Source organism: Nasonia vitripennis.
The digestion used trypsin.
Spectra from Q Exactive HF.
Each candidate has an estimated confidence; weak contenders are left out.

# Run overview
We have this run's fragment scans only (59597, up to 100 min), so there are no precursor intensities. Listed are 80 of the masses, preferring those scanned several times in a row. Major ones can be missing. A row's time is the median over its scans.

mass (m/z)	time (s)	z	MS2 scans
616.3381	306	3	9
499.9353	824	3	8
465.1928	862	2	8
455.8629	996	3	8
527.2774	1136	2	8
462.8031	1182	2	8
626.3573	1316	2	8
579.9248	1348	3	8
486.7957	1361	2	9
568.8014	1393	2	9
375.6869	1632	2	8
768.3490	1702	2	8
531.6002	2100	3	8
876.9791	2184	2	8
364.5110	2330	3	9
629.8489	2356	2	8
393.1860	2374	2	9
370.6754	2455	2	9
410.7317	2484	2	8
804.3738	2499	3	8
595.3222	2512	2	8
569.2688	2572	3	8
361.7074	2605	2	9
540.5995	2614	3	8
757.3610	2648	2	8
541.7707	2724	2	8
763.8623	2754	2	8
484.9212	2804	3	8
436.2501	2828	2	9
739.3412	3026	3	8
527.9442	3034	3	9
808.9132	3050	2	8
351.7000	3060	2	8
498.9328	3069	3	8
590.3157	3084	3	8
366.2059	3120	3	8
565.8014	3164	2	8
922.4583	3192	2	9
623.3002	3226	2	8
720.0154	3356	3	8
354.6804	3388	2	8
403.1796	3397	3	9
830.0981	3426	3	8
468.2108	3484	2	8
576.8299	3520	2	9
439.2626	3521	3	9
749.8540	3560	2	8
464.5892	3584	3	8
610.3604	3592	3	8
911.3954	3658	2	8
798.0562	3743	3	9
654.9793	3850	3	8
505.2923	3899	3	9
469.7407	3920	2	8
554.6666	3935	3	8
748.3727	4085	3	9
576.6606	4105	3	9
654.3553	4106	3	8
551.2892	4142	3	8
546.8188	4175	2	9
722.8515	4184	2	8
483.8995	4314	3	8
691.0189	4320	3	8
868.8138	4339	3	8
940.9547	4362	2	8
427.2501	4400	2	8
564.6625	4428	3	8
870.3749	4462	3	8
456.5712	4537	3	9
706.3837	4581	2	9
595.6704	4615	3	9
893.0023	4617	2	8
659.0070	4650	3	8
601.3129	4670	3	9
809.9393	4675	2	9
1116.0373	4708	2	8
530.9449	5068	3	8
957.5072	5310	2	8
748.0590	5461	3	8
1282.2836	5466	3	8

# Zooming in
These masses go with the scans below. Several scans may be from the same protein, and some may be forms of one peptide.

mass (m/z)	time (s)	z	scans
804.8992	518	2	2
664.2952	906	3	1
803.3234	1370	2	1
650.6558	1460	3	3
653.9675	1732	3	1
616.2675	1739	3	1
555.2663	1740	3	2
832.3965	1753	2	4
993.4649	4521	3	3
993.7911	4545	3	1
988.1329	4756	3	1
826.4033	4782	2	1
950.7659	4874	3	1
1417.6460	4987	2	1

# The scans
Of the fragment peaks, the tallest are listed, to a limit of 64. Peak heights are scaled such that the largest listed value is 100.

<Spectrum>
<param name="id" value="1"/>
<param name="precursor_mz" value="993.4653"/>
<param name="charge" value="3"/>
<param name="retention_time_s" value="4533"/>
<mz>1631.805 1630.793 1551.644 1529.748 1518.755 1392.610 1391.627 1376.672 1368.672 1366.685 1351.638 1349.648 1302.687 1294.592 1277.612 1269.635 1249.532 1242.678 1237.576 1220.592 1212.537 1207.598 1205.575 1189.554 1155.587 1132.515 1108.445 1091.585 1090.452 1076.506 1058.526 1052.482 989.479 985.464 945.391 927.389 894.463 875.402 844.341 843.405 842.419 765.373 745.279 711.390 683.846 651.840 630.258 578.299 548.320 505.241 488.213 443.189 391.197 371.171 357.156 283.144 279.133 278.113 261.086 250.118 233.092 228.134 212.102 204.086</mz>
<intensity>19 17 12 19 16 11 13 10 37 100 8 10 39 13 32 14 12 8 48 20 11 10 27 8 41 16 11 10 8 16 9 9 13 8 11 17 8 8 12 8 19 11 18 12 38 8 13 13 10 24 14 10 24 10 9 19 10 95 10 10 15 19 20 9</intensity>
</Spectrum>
Call: YNLNPIC[+57.0215]GSDDVTYPNPSM[+15.9949]LYC[+57.0215]IKK
Estimated confidence: 99%
Source protein: Kazal-like domain-containing protein (A0A7M7QMC3)
Fragment annotation: 1366.685 -> y(11) | 278.113 -> b(2) | 1237.576 -> y(21)^2 | 1155.587 -> y(9) | 1302.687 -> y(11)-64 | 683.846 -> y(11)^2 | 1205.575 -> y(21)-64^2 | 505.241 -> b(4) | 391.197 -> b(3) | 212.102 -> int. NP | 1631.805 -> y(13) isotope | 228.134 -> int. NL | 1529.748 -> y(12) | 1630.793 -> y(13) | 1132.515 -> y(19)^2 | 488.213 -> b(4)-17 | 1269.635 -> y(10) | 630.258 -> int. PIC[+57.0215]GSD | 1294.592 -> y(22)^2 | 578.299 -> y(9)^2 | 711.390 -> y(5) | 765.373 -> y(12)^2 | 250.118 -> a(2) | 261.086 -> b(2)-17 | 371.171 -> int. PIC[+57.0215] | 548.320 -> y(4) | 1349.648 -> y(11)-17 | 1091.585 -> y(9)-64 | 1058.526 -> y(8) | 1052.482 -> y(18)^2 | 875.402 -> b(7)

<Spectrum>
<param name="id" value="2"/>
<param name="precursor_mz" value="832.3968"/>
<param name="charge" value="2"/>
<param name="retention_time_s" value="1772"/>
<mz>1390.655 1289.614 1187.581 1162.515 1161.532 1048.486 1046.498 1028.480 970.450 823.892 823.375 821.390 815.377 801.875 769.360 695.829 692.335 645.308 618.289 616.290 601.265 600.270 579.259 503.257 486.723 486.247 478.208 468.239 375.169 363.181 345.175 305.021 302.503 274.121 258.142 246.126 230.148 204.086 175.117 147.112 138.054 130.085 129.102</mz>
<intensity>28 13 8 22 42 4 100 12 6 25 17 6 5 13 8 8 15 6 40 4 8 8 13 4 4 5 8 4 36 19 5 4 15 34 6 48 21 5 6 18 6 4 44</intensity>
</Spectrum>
Call: C[+57.0215]LTKDPQELTDSEK
Estimated confidence: 99%
Source protein: Kazal-like domain-containing protein (A0A7M7QMC3)
Fragment annotation: 1046.498 -> y(9) | 246.126 -> a(2) | 129.102 -> y(1)-18 | 1161.532 -> y(10) | 618.289 -> b(5) | 375.169 -> b(3) | 274.121 -> b(2) | 1390.655 -> y(12) | 823.892 -> p-17^2 | 230.148 -> int. TK | 363.181 -> y(3) | 147.112 -> y(1) | 823.375 -> p-18^2 | 692.335 -> y(6) | 1289.614 -> y(11) | 579.259 -> y(5) | 1028.480 -> y(9)-18 | 478.208 -> y(4) | 601.265 -> b(5)-17 | 695.829 -> y(12)^2 | 600.270 -> b(5)-18 | 821.390 -> y(7) | 258.142 -> y(2)-18 | 645.308 -> y(11)^2 | 345.175 -> y(3)-18 | 486.247 -> b(4)-17 | 130.085 -> y(1)-17 | 503.257 -> b(4) | 486.723 -> b(8)^2 | 468.239 -> int. PQEL

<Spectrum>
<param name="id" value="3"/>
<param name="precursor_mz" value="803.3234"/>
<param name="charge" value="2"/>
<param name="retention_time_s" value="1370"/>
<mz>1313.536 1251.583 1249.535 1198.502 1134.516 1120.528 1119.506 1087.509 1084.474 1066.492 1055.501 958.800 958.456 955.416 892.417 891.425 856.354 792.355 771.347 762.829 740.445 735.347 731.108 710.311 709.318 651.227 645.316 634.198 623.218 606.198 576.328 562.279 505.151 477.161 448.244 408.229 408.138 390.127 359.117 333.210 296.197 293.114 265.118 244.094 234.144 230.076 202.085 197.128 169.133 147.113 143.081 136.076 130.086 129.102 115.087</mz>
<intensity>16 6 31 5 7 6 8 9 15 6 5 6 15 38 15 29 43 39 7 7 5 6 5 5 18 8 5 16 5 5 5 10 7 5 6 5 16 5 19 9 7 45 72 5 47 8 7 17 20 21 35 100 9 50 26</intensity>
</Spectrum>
Call: YEDNEVM[+15.9949]M[+15.9949]NDVSK
Estimated confidence: 99%
Source protein: Kazal-like domain-containing protein (A0A7M7QMC3)
Fragment annotation: 136.076 -> Imm-Y | 265.118 -> a(2) | 129.102 -> y(1)-18 | 234.144 -> y(2) | 293.114 -> b(2) | 856.354 -> y(7) | 792.355 -> y(7)-64 | 955.416 -> y(8) | 1249.535 -> y(11)-64 | 891.425 -> y(8)-64 | 147.113 -> y(1) | 359.117 -> int. EDN | 709.318 -> y(6) | 634.198 -> b(5)-17 | 408.138 -> b(3) | 1313.536 -> y(11) | 1084.474 -> y(9) | 562.279 -> y(5) | 130.086 -> y(1)-17 | 333.210 -> y(3) | 230.076 -> int. DN | 651.227 -> b(5) | 1134.516 -> y(10)-64 | 505.151 -> b(4)-17 | 448.244 -> y(4) | 1198.502 -> y(10) | 645.316 -> y(6)-64 | 244.094 -> int. NE | 390.127 -> b(3)-18

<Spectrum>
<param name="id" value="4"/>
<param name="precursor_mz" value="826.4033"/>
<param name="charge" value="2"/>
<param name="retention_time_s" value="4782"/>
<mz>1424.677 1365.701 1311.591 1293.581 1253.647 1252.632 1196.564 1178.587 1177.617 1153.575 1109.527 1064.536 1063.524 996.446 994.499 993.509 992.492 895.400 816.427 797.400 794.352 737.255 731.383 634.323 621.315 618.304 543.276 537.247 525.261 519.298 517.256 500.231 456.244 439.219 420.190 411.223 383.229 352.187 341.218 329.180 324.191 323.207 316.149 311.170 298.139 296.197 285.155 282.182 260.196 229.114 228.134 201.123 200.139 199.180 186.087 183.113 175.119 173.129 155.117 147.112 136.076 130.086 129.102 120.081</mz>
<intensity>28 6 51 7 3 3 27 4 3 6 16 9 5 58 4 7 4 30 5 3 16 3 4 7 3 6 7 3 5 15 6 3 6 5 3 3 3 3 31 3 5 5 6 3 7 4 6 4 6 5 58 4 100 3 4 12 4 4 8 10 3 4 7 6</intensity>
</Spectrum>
Call: NLLDSLTTC[+57.0215]DC[+57.0215]VIK
Estimated confidence: 99%
Source protein: Kazal-like domain-containing protein (A0A7M7QMC3)
Fragment annotation: 200.139 -> a(2) | 996.446 -> y(8) | 228.134 -> b(2) | 1311.591 -> y(11) | 341.218 -> b(3) | 895.400 -> y(7) | 1424.677 -> y(12) | 1196.564 -> y(10) | 794.352 -> y(6) | 1109.527 -> y(9) | 519.298 -> y(4) | 147.112 -> y(1) | 543.276 -> b(5) | 634.323 -> y(5) | 129.102 -> y(1)-18 | 298.139 -> int. LDS-18 | 1293.581 -> y(11)-18 | 260.196 -> y(2) | 316.149 -> int. LDS | 456.244 -> b(4) | 324.191 -> b(3)-17 | 439.219 -> b(4)-17 | 525.261 -> b(5)-18 | 323.207 -> b(3)-18 | 130.086 -> y(1)-17
Probable co-eluting peptide: ISQAVDAGIIFSTDSK/2 at m/z 826.43, with 201.123 -> b(2) | 329.180 -> b(3) | 537.247 -> y(5) | 797.400 -> y(7) | 1153.575 -> y(11) | 1252.632 -> y(12)

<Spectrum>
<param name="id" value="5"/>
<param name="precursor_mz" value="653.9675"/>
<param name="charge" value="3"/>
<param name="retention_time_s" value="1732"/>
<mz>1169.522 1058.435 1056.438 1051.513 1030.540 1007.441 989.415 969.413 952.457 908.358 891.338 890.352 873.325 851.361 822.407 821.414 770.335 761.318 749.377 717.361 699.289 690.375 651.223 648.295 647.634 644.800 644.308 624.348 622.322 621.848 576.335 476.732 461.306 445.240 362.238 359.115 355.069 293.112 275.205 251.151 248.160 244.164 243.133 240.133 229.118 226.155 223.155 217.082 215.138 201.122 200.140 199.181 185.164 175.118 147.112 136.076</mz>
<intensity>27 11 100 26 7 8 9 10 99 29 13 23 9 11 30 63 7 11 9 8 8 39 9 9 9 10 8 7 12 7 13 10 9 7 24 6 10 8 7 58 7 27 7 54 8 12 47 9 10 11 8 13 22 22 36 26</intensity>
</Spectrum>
Call: EKYEDNEVMMNDVSKK at M+1
Estimated confidence: 99%
Source protein: Kazal-like domain-containing protein (A0A7M7QMC3)
Fragment annotation: 952.457 -> y(8) | 821.414 -> y(7) | 240.133 -> b(2)-18 | 690.375 -> y(6) | 147.112 -> y(1) | 908.358 -> b(7) | 1051.513 -> y(9) | 136.076 -> Imm-Y | 362.238 -> y(3) | 890.352 -> b(7)-18 | 891.338 -> b(7)-17 | 576.335 -> y(5) | 201.122 -> int. EV-28 | 476.732 -> y(8)^2 | 989.415 -> b(8)-18 | 461.306 -> y(4) | 647.634 -> p-18^3 | 1007.441 -> b(8) | 293.112 -> int. YE | 229.118 -> int. EV | 275.205 -> y(2)

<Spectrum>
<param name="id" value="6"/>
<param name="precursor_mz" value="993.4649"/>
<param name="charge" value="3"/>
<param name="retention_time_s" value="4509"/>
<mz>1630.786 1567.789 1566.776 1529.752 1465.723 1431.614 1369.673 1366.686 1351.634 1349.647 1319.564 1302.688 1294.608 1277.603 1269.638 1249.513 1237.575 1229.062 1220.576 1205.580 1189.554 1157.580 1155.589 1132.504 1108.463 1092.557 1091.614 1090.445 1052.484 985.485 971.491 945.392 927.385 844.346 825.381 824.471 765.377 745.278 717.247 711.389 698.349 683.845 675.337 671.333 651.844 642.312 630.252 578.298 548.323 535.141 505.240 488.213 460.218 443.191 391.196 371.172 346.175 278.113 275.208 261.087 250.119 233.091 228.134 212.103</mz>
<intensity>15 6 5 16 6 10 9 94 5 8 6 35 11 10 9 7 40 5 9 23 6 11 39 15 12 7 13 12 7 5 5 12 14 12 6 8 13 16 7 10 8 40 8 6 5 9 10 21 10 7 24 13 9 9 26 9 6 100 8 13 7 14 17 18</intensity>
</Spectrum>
Same precursor as scan 1 and at about the same time. Recurring here: scan 1's y(11)^2, y(12), y(12)^2, y(13), y(18)^2, y(19)^2, y(21)^2 and y(22)^2.
Call: YNLNPIC[+57.0215]GSDDVTYPNPSM[+15.9949]LYC[+57.0215]IKK
Estimated confidence: 99%
Source protein: Kazal-like domain-containing protein (A0A7M7QMC3)
Fragment annotation: 278.113 -> b(2) | 1366.686 -> y(11) | 683.845 -> y(11)^2 | 1237.575 -> y(21)^2 | 1155.589 -> y(9) | 1302.688 -> y(11)-64 | 391.196 -> b(3) | 505.240 -> b(4) | 1205.580 -> y(21)-64^2 | 578.298 -> y(9)^2 | 212.103 -> int. NP | 228.134 -> int. NL | 1529.752 -> y(12) | 1132.504 -> y(19)^2 | 1630.786 -> y(13) | 261.087 -> b(2)-17 | 488.213 -> b(4)-17 | 765.377 -> y(12)^2 | 1294.608 -> y(22)^2 | 711.389 -> y(5) | 630.252 -> int. PIC[+57.0215]GSD | 548.323 -> y(4) | 1431.614 -> b(13)-18 | 371.172 -> int. PIC[+57.0215] | 1269.638 -> y(10) | 1349.647 -> y(11)-17 | 698.349 -> b(6)-17 | 824.471 -> y(6) | 675.337 -> y(11)-17^2 | 275.208 -> y(2) | 1249.513 -> b(11) | 250.119 -> a(2) | 1052.484 -> y(18)^2 | 1229.062 -> y(21)-17^2 | 651.844 -> y(11)-64^2

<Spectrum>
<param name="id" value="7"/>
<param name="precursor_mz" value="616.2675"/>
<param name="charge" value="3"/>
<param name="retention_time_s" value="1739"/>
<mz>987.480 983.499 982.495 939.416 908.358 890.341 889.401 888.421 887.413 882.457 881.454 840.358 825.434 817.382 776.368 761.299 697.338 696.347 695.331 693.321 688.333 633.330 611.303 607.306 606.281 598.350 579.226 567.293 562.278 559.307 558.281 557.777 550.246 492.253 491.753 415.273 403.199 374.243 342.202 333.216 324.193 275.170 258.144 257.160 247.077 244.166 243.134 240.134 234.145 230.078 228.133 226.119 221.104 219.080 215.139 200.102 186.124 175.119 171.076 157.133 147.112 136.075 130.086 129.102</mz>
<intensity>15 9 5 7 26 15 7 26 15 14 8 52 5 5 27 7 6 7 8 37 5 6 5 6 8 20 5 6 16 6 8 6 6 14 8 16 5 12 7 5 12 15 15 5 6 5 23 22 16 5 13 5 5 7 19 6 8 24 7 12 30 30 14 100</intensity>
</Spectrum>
Against scan 3, the neutral mass is about 241.15 Da heavier. The peaks in common include scan 3's y(1), y(2), y(3) and y(5).
Call: EKYEDNEVM[+15.9949]MNDVSK
Estimated confidence: 95%
Source protein: Kazal-like domain-containing protein (A0A7M7QMC3)
Fragment annotation: 129.102 -> y(1)-18 | 840.358 -> y(7) | 693.321 -> y(6) | 147.112 -> y(1) | 136.075 -> Imm-Y | 908.358 -> b(7) | 240.134 -> b(2)-18 | 234.145 -> y(2) | 562.278 -> y(5) | 258.144 -> b(2) | 890.341 -> b(7)-18 | 130.086 -> y(1)-17 | 939.416 -> y(8) | 761.299 -> b(6)-18 | 550.246 -> b(4) | 403.199 -> b(3)-18 | 333.216 -> y(3)

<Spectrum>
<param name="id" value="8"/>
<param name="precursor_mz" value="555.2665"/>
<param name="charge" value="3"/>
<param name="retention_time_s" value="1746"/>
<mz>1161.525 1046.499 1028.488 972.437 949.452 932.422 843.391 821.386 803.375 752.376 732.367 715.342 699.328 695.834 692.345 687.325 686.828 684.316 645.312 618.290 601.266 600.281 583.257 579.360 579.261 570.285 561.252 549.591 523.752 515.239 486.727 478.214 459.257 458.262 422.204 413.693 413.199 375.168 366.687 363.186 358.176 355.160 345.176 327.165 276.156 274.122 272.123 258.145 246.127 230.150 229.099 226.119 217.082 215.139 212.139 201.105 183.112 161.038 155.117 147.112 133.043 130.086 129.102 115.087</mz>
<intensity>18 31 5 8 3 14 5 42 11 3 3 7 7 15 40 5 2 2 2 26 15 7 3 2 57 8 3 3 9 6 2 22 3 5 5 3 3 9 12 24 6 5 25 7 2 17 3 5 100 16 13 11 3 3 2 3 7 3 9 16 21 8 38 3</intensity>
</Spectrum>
Same neutral mass as scan 2, at another charge and at about the same time. Shared peaks include scan 2's y(4), y(5), y(6), y(7), y(9), y(10), y(11)^2 and y(12)^2.
Call: C[+57.0215]LTKDPQELTDSEK
Estimated confidence: 99%
Source protein: Kazal-like domain-containing protein (A0A7M7QMC3)
Fragment annotation: 246.127 -> a(2) | 579.261 -> y(5) | 821.386 -> y(7) | 692.345 -> y(6) | 129.102 -> y(1)-18 | 1046.499 -> y(9) | 618.290 -> b(5) | 345.176 -> y(3)-18 | 363.186 -> y(3) | 478.214 -> y(4) | 133.043 -> a(1) | 1161.525 -> y(10) | 274.122 -> b(2) | 230.150 -> int. TK | 147.112 -> y(1) | 601.266 -> b(5)-17 | 695.834 -> y(12)^2 | 932.422 -> y(8)-17 | 226.119 -> int. PQ | 803.375 -> y(7)-18 | 375.168 -> b(3) | 523.752 -> y(9)^2 | 972.437 -> b(8) | 130.086 -> y(1)-17 | 600.281 -> b(5)-18 | 715.342 -> b(6) | 358.176 -> b(6)^2 | 515.239 -> y(9)-17^2 | 258.145 -> y(2)-18 | 458.262 -> int. LTKD | 687.325 -> y(12)-17^2 | 355.160 -> int. PQE | 422.204 -> b(7)^2 | 1028.488 -> y(9)-18 | 752.376 -> y(13)^2 | 215.139 -> int. LT | 217.082 -> int. TD | 561.252 -> y(5)-18 | 413.199 -> b(7)-18^2 | 949.452 -> y(8) | 413.693 -> b(7)-17^2 | 549.591 -> p-17^3 | 212.139 -> int. TK-18 | 686.828 -> y(12)-18^2 | 645.312 -> y(11)^2 | 684.316 -> int. PQELTD | 486.727 -> b(8)^2 | 276.156 -> y(2)

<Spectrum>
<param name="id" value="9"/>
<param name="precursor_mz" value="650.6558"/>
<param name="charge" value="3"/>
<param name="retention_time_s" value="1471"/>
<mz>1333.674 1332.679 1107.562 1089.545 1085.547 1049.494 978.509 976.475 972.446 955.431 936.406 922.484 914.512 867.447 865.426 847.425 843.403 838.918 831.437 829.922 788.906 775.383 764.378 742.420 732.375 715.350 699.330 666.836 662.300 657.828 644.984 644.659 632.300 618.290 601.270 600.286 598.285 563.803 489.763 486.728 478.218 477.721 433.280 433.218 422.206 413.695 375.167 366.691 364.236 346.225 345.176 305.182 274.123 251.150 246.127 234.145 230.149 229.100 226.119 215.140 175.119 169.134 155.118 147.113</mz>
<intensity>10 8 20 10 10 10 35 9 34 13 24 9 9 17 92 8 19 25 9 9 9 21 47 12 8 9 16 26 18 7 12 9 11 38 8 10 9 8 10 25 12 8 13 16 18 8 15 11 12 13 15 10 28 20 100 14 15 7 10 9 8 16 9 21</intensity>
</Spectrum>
Against scan 2, the neutral mass is about 286.17 Da heavier. Recurring here: that scan's b(2), b(3), b(5), b(8)^2 and y(1). Moved by the same mass, divided by the ion's charge: scan 2's y(4) to 764.378 (y(7) here), y(5) to 865.426 (y(8) here), y(6) to 978.509 (y(9) here), y(7) to 1107.562 (y(10) here), y(12)^2 to 838.918 (y(15)^2 here).
Call: C[+57.0215]LTKDPQELTDSEKASK
Estimated confidence: 99%
Source protein: Kazal-like domain-containing protein (A0A7M7QMC3)
Fragment annotation: 246.127 -> a(2) | 865.426 -> y(8) | 764.378 -> y(7) | 618.290 -> b(5) | 978.509 -> y(9) | 972.446 -> b(8) | 274.123 -> b(2) | 666.836 -> y(12)^2 | 486.728 -> b(8)^2 | 838.918 -> y(15)^2 | 147.113 -> y(1) | 1107.562 -> y(10) | 843.403 -> b(7) | 422.206 -> b(7)^2 | 433.218 -> y(8)^2 | 375.167 -> b(3) | 230.149 -> int. TK | 345.176 -> int. TKD | 234.145 -> y(2) | 433.280 -> y(4) | 478.218 -> b(8)-17^2 | 644.984 -> p-17^3 | 305.182 -> y(3) | 489.763 -> y(9)^2 | 226.119 -> int. PQ | 1089.545 -> y(10)-18 | 600.286 -> b(5)-18 | 644.659 -> p-18^3 | 829.922 -> y(15)-18^2 | 715.350 -> b(6) | 215.140 -> int. LT | 477.721 -> b(8)-18^2 | 847.425 -> y(8)-18 | 601.270 -> b(5)-17 | 413.695 -> b(7)-17^2 | 657.828 -> y(12)-18^2

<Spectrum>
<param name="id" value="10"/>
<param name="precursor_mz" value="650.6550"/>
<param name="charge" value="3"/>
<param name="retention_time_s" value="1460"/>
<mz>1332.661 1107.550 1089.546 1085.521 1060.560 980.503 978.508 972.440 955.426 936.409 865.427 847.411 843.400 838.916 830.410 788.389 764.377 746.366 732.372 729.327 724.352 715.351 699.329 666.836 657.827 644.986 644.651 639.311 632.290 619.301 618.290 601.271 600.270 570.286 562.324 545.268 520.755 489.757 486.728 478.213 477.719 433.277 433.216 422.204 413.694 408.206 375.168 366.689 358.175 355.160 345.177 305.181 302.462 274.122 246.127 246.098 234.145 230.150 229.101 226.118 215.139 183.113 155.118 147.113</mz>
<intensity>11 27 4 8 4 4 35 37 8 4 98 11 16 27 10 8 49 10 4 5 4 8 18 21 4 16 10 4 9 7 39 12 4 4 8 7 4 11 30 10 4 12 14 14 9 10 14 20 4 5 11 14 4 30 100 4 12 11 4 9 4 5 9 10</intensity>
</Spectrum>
Same precursor as scan 9 and at about the same time. The peaks in common include scan 9's y(7), y(8), y(8)^2, y(9), y(9)^2, y(10), y(12)^2 and y(15)^2.
Call: C[+57.0215]LTKDPQELTDSEKASK
Estimated confidence: 99%
Source protein: Kazal-like domain-containing protein (A0A7M7QMC3)
Fragment annotation: 246.127 -> a(2) | 865.427 -> y(8) | 764.377 -> y(7) | 618.290 -> b(5) | 972.440 -> b(8) | 978.508 -> y(9) | 274.122 -> b(2) | 486.728 -> b(8)^2 | 1107.550 -> y(10) | 838.916 -> y(15)^2 | 666.836 -> y(12)^2 | 644.986 -> p-17^3 | 843.400 -> b(7) | 433.216 -> y(8)^2 | 305.181 -> y(3) | 375.168 -> b(3) | 422.204 -> b(7)^2 | 433.277 -> y(4) | 601.271 -> b(5)-17 | 234.145 -> y(2) | 847.411 -> y(8)-18 | 1332.661 -> y(12) | 489.757 -> y(9)^2 | 345.177 -> int. TKD | 230.150 -> int. TK | 147.113 -> y(1) | 478.213 -> b(8)-17^2 | 746.366 -> y(7)-18 | 830.410 -> y(15)-17^2 | 644.651 -> p-18^3 | 226.118 -> int. PQ | 413.694 -> b(7)-17^2 | 788.389 -> y(14)^2 | 715.351 -> b(6) | 562.324 -> y(5) | 1085.521 -> b(9) | 955.426 -> b(8)-17 | 545.268 -> y(10)-18^2 | 355.160 -> int. PQE | 477.719 -> b(8)-18^2 | 1089.546 -> y(10)-18 | 657.827 -> y(12)-18^2 | 358.175 -> b(6)^2 | 724.352 -> y(13)^2 | 215.139 -> int. LT

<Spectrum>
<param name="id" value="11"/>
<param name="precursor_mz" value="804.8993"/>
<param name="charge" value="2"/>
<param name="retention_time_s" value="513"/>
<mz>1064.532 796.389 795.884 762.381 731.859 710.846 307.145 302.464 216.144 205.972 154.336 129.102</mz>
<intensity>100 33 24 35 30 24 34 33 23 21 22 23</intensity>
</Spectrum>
Call: STDQLSSKPTKEC[+57.0215]K
Estimated confidence: 90%
Source protein: Kazal-like domain-containing protein (A0A7M7QMC3)
Fragment annotation: 1064.532 -> y(9) | 762.381 -> y(6) | 307.145 -> y(2) | 796.389 -> p-17^2 | 731.859 -> b(13)^2 | 710.846 -> y(12)^2 | 795.884 -> p-18^2 | 129.102 -> y(1)-18

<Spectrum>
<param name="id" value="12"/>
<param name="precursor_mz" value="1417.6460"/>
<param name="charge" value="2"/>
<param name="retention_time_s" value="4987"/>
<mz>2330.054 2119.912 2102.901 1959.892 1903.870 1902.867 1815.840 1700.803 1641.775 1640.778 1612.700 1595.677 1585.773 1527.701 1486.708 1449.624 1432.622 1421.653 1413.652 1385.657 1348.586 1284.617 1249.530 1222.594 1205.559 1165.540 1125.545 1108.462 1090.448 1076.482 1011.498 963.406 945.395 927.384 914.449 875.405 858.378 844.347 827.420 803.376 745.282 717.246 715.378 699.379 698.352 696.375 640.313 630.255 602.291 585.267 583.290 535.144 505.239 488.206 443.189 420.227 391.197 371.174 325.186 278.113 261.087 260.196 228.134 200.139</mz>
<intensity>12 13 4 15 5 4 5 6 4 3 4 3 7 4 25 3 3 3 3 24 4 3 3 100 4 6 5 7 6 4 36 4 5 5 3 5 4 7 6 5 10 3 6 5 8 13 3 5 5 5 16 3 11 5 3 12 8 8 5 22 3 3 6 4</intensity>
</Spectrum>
Against scan 6, the neutral mass is about 144.10 Da lighter. Shared peaks include that scan's b(2), b(3), b(4) and b(11). Moved by the same mass: that scan's y(9) to 1011.498 (y(8) here), y(10) to 1125.545 (y(9) here), y(11) to 1222.594 (y(10) here), y(12) to 1385.657 (y(11) here), y(13) to 1486.708 (y(12) here).
Call: YNLNPIC[+57.0215]GSDDVTYPNPSMLYC[+57.0215]IK
Estimated confidence: 99%
Source protein: Kazal-like domain-containing protein (A0A7M7QMC3)
Fragment annotation: 1222.594 -> y(10) | 1011.498 -> y(8) | 1486.708 -> y(12) | 1385.657 -> y(11) | 278.113 -> b(2) | 583.290 -> y(4) | 1959.892 -> y(17) | 696.375 -> y(5) | 2119.912 -> y(18) | 2330.054 -> y(20) | 420.227 -> y(3) | 505.239 -> b(4) | 698.352 -> b(6)-17 | 391.197 -> b(3) | 371.174 -> int. PIC[+57.0215] | 1585.773 -> y(13) | 1165.540 -> y(20)^2 | 827.420 -> y(6) | 228.134 -> int. NL | 1700.803 -> y(14) | 715.378 -> b(6) | 630.255 -> int. PIC[+57.0215]GSD | 1125.545 -> y(9) | 585.267 -> b(5)-17 | 1903.870 -> y(16) isotope | 1815.840 -> y(15) | 325.186 -> int. LNP | 602.291 -> b(5) | 875.405 -> b(7) | 1205.559 -> y(10)-17 | 2102.901 -> y(18)-17 | 1612.700 -> b(14) | 1348.586 -> b(12) | 858.378 -> b(7)-17 | 1902.867 -> y(16) | 200.139 -> int. NL-28 | 640.313 -> int. PNPSML | 260.196 -> y(2) | 1595.677 -> b(14)-17 | 914.449 -> y(7) | 261.087 -> b(2)-17 | 1432.622 -> b(13)-17 | 1449.624 -> b(13) | 1249.530 -> b(11)

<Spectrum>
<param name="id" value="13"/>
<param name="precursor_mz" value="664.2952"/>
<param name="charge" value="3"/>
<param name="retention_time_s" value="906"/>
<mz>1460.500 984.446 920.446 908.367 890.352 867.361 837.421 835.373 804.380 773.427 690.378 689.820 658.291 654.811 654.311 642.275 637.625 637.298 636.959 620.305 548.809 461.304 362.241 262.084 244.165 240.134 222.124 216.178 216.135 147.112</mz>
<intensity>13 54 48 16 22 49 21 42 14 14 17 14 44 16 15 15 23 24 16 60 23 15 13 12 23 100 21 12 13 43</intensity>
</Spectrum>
Compared with scan 7, this peptide measures about 144.08 Da heavier. The peaks in common include scan 7's b(7) and y(1). Shifted by that mass: scan 7's y(6) to 837.421 (y(7) here), y(7) to 984.446 (y(8) here).
Call: EKYEDNEVM[+15.9949]M[+15.9949]NDVSKK
Estimated confidence: 99%
Source protein: Kazal-like domain-containing protein (A0A7M7QMC3)
Fragment annotation: 240.134 -> b(2)-18 | 984.446 -> y(8) | 867.361 -> y(14)^2 | 920.446 -> y(8)-64 | 658.291 -> p-18^3 | 147.112 -> y(1) | 835.373 -> y(14)-64^2 | 890.352 -> b(7)-18 | 837.421 -> y(7) | 690.378 -> y(6) | 908.367 -> b(7) | 654.811 -> y(11)-18^2 | 461.304 -> y(4) | 216.135 -> int. SK | 362.241 -> y(3) | 262.084 -> int. M[+15.9949]N

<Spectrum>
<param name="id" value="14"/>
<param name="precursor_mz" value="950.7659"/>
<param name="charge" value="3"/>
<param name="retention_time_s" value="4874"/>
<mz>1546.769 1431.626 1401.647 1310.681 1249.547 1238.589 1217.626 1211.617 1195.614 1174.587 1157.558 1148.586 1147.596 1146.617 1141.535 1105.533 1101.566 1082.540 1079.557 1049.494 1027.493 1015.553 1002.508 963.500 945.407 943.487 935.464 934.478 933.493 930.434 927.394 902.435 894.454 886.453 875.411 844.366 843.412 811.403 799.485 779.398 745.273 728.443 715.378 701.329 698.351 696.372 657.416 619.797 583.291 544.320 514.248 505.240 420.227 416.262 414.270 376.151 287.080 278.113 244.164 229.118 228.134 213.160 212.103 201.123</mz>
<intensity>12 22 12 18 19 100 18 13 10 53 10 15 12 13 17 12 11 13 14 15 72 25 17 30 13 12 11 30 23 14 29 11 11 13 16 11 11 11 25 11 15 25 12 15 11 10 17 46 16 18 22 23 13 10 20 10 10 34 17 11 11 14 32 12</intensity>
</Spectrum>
Against scan 12, the neutral mass is about 16.00 Da heavier. Shared peaks include that scan's b(2), b(4), b(6), b(7), y(3), y(4) and y(5). Moved by the same mass: that scan's y(6) to 843.412, y(7) to 930.434, y(8) to 1027.493, y(9) to 1141.535, y(10) to 1238.589.
Call: YNLNPIC[+57.0215]GSDDVTYPNPSM[+15.9949]LYC[+57.0215]IK
Estimated confidence: 99%
Source protein: Kazal-like domain-containing protein (A0A7M7QMC3)
Fragment annotation: 1238.589 -> y(10) | 1027.493 -> y(8) | 1174.587 -> y(10)-64 | 619.797 -> y(10)^2 | 278.113 -> b(2) | 963.500 -> y(8)-64 | 505.240 -> b(4) | 1431.626 -> b(13)-18 | 514.248 -> y(8)^2 | 1141.535 -> y(9) | 875.411 -> b(7) | 583.291 -> y(4) | 701.329 -> y(11)^2 | 930.434 -> y(7) | 420.227 -> y(3) | 715.378 -> b(6) | 1401.647 -> y(11) | 843.412 -> y(6) | 698.351 -> b(6)-17 | 696.372 -> y(5)

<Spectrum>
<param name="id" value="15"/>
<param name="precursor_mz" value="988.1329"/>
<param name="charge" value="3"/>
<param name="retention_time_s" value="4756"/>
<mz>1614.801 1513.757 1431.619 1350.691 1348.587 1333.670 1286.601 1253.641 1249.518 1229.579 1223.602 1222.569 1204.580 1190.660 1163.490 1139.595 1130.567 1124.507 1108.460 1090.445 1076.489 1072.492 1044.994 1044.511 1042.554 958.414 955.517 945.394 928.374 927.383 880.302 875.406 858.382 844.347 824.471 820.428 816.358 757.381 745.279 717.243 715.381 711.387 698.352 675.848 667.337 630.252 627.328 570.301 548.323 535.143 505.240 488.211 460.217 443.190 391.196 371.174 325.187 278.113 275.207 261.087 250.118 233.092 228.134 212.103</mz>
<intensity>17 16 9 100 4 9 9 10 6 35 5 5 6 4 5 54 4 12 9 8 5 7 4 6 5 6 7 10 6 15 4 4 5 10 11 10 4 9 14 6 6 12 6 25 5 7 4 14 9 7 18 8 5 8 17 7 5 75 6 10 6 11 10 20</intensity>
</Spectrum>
Relative to scan 6, this peptide measures about 16.00 Da lighter. The peaks in common include scan 6's b(2), b(3), b(4), b(11), y(2), y(4), y(5) and y(6). Shifted by that mass, divided by the ion's charge: scan 6's y(9) to 1139.595, y(9)^2 to 570.301, y(10) to 1253.641, y(11) to 1350.691, y(11)^2 to 675.848.
Call: YNLNPIC[+57.0215]GSDDVTYPNPSMLYC[+57.0215]IKK
Estimated confidence: 99%
Source protein: Kazal-like domain-containing protein (A0A7M7QMC3)
Fragment annotation: 1350.691 -> y(11) | 278.113 -> b(2) | 1139.595 -> y(9) | 1229.579 -> y(21)^2 | 675.848 -> y(11)^2 | 212.103 -> int. NP | 505.240 -> b(4) | 1614.801 -> y(13) | 391.196 -> b(3) | 1513.757 -> y(12) | 570.301 -> y(9)^2 | 711.387 -> y(5) | 1124.507 -> y(19)^2 | 824.471 -> y(6) | 1253.641 -> y(10) | 228.134 -> int. NL | 261.087 -> b(2)-17 | 548.323 -> y(4) | 1286.601 -> y(22)^2 | 1333.670 -> y(11)-17 | 757.381 -> y(12)^2 | 1431.619 -> b(13)-18 | 488.211 -> b(4)-17 | 630.252 -> int. PIC[+57.0215]GSD | 955.517 -> y(7) | 371.174 -> int. PIC[+57.0215] | 715.381 -> b(6) | 698.352 -> b(6)-17 | 250.118 -> a(2) | 1249.518 -> b(11) | 275.207 -> y(2) | 667.337 -> y(11)-17^2 | 325.187 -> int. LNP | 1042.554 -> y(8) | 858.382 -> b(7)-17 | 627.328 -> y(10)^2 | 875.406 -> b(7) | 1348.587 -> b(12)

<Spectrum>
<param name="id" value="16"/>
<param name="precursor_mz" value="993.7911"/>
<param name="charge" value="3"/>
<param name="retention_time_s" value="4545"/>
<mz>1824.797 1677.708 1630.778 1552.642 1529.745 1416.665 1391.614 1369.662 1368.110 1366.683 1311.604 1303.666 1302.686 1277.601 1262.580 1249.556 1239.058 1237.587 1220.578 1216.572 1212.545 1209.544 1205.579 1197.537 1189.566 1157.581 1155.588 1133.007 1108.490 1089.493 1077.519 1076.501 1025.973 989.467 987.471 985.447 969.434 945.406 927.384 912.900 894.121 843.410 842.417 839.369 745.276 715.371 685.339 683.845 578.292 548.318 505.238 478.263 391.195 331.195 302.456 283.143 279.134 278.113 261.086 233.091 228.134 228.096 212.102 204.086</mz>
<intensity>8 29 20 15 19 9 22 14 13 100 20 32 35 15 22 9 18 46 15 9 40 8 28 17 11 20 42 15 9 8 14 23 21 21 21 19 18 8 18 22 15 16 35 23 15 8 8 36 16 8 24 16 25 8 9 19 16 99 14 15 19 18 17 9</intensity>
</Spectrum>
Call: YNLNPIC[+57.0215]GSDDVTYPNPSM[+15.9949]LYC[+57.0215]IKK at M+1
Estimated confidence: 70%
Source protein: Kazal-like domain-containing protein (A0A7M7QMC3), if the peptide is right
Fragment annotation: 1366.683 -> y(11) | 278.113 -> b(2) | 1237.587 -> y(21)^2 | 1155.588 -> y(9) | 683.845 -> y(11)^2 | 1302.686 -> y(11)-64 | 1205.579 -> y(21)-64^2 | 391.195 -> b(3) | 505.238 -> b(4) | 987.471 -> p-18^3 | 1630.778 -> y(13) | 1529.745 -> y(12) | 578.292 -> y(9)^2 | 261.086 -> b(2)-17 | 548.318 -> y(4) | 715.371 -> b(6)

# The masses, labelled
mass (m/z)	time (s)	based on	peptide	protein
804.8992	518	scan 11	STDQLSSKPTKEC[+57.0215]K	Kazal-like domain-containing protein (A0A7M7QMC3)
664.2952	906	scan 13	EKYEDNEVM[+15.9949]M[+15.9949]NDVSKK	Kazal-like domain-containing protein (A0A7M7QMC3)
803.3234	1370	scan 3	YEDNEVM[+15.9949]M[+15.9949]NDVSK	Kazal-like domain-containing protein (A0A7M7QMC3)
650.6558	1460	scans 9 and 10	C[+57.0215]LTKDPQELTDSEKASK	Kazal-like domain-containing protein (A0A7M7QMC3)
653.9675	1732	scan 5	EKYEDNEVMMNDVSKK at M+1	Kazal-like domain-containing protein (A0A7M7QMC3)
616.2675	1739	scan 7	EKYEDNEVM[+15.9949]MNDVSK	Kazal-like domain-containing protein (A0A7M7QMC3)
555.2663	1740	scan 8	C[+57.0215]LTKDPQELTDSEK	Kazal-like domain-containing protein (A0A7M7QMC3)
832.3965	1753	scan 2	C[+57.0215]LTKDPQELTDSEK	Kazal-like domain-containing protein (A0A7M7QMC3)
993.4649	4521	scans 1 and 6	YNLNPIC[+57.0215]GSDDVTYPNPSM[+15.9949]LYC[+57.0215]IKK	Kazal-like domain-containing protein (A0A7M7QMC3)
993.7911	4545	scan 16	YNLNPIC[+57.0215]GSDDVTYPNPSM[+15.9949]LYC[+57.0215]IKK at M+1 (uncertain)	Kazal-like domain-containing protein (A0A7M7QMC3), if the peptide is right
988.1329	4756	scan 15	YNLNPIC[+57.0215]GSDDVTYPNPSMLYC[+57.0215]IKK	Kazal-like domain-containing protein (A0A7M7QMC3)
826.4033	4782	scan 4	NLLDSLTTC[+57.0215]DC[+57.0215]VIK	Kazal-like domain-containing protein (A0A7M7QMC3)
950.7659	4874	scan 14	YNLNPIC[+57.0215]GSDDVTYPNPSM[+15.9949]LYC[+57.0215]IK	Kazal-like domain-containing protein (A0A7M7QMC3)
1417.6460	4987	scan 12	YNLNPIC[+57.0215]GSDDVTYPNPSMLYC[+57.0215]IK	Kazal-like domain-containing protein (A0A7M7QMC3)

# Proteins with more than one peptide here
- Scans 1, 2, 3, 4, 5, 6, 7, 8, 9, 10, 11, 12, 13, 14 and 15: 9 peptides of Kazal-like domain-containing protein (A0A7M7QMC3). These scans cover residues 119-132, 182-197, 201-239 and 253-269 of its 1241 residues. Scan 16 may belong here too.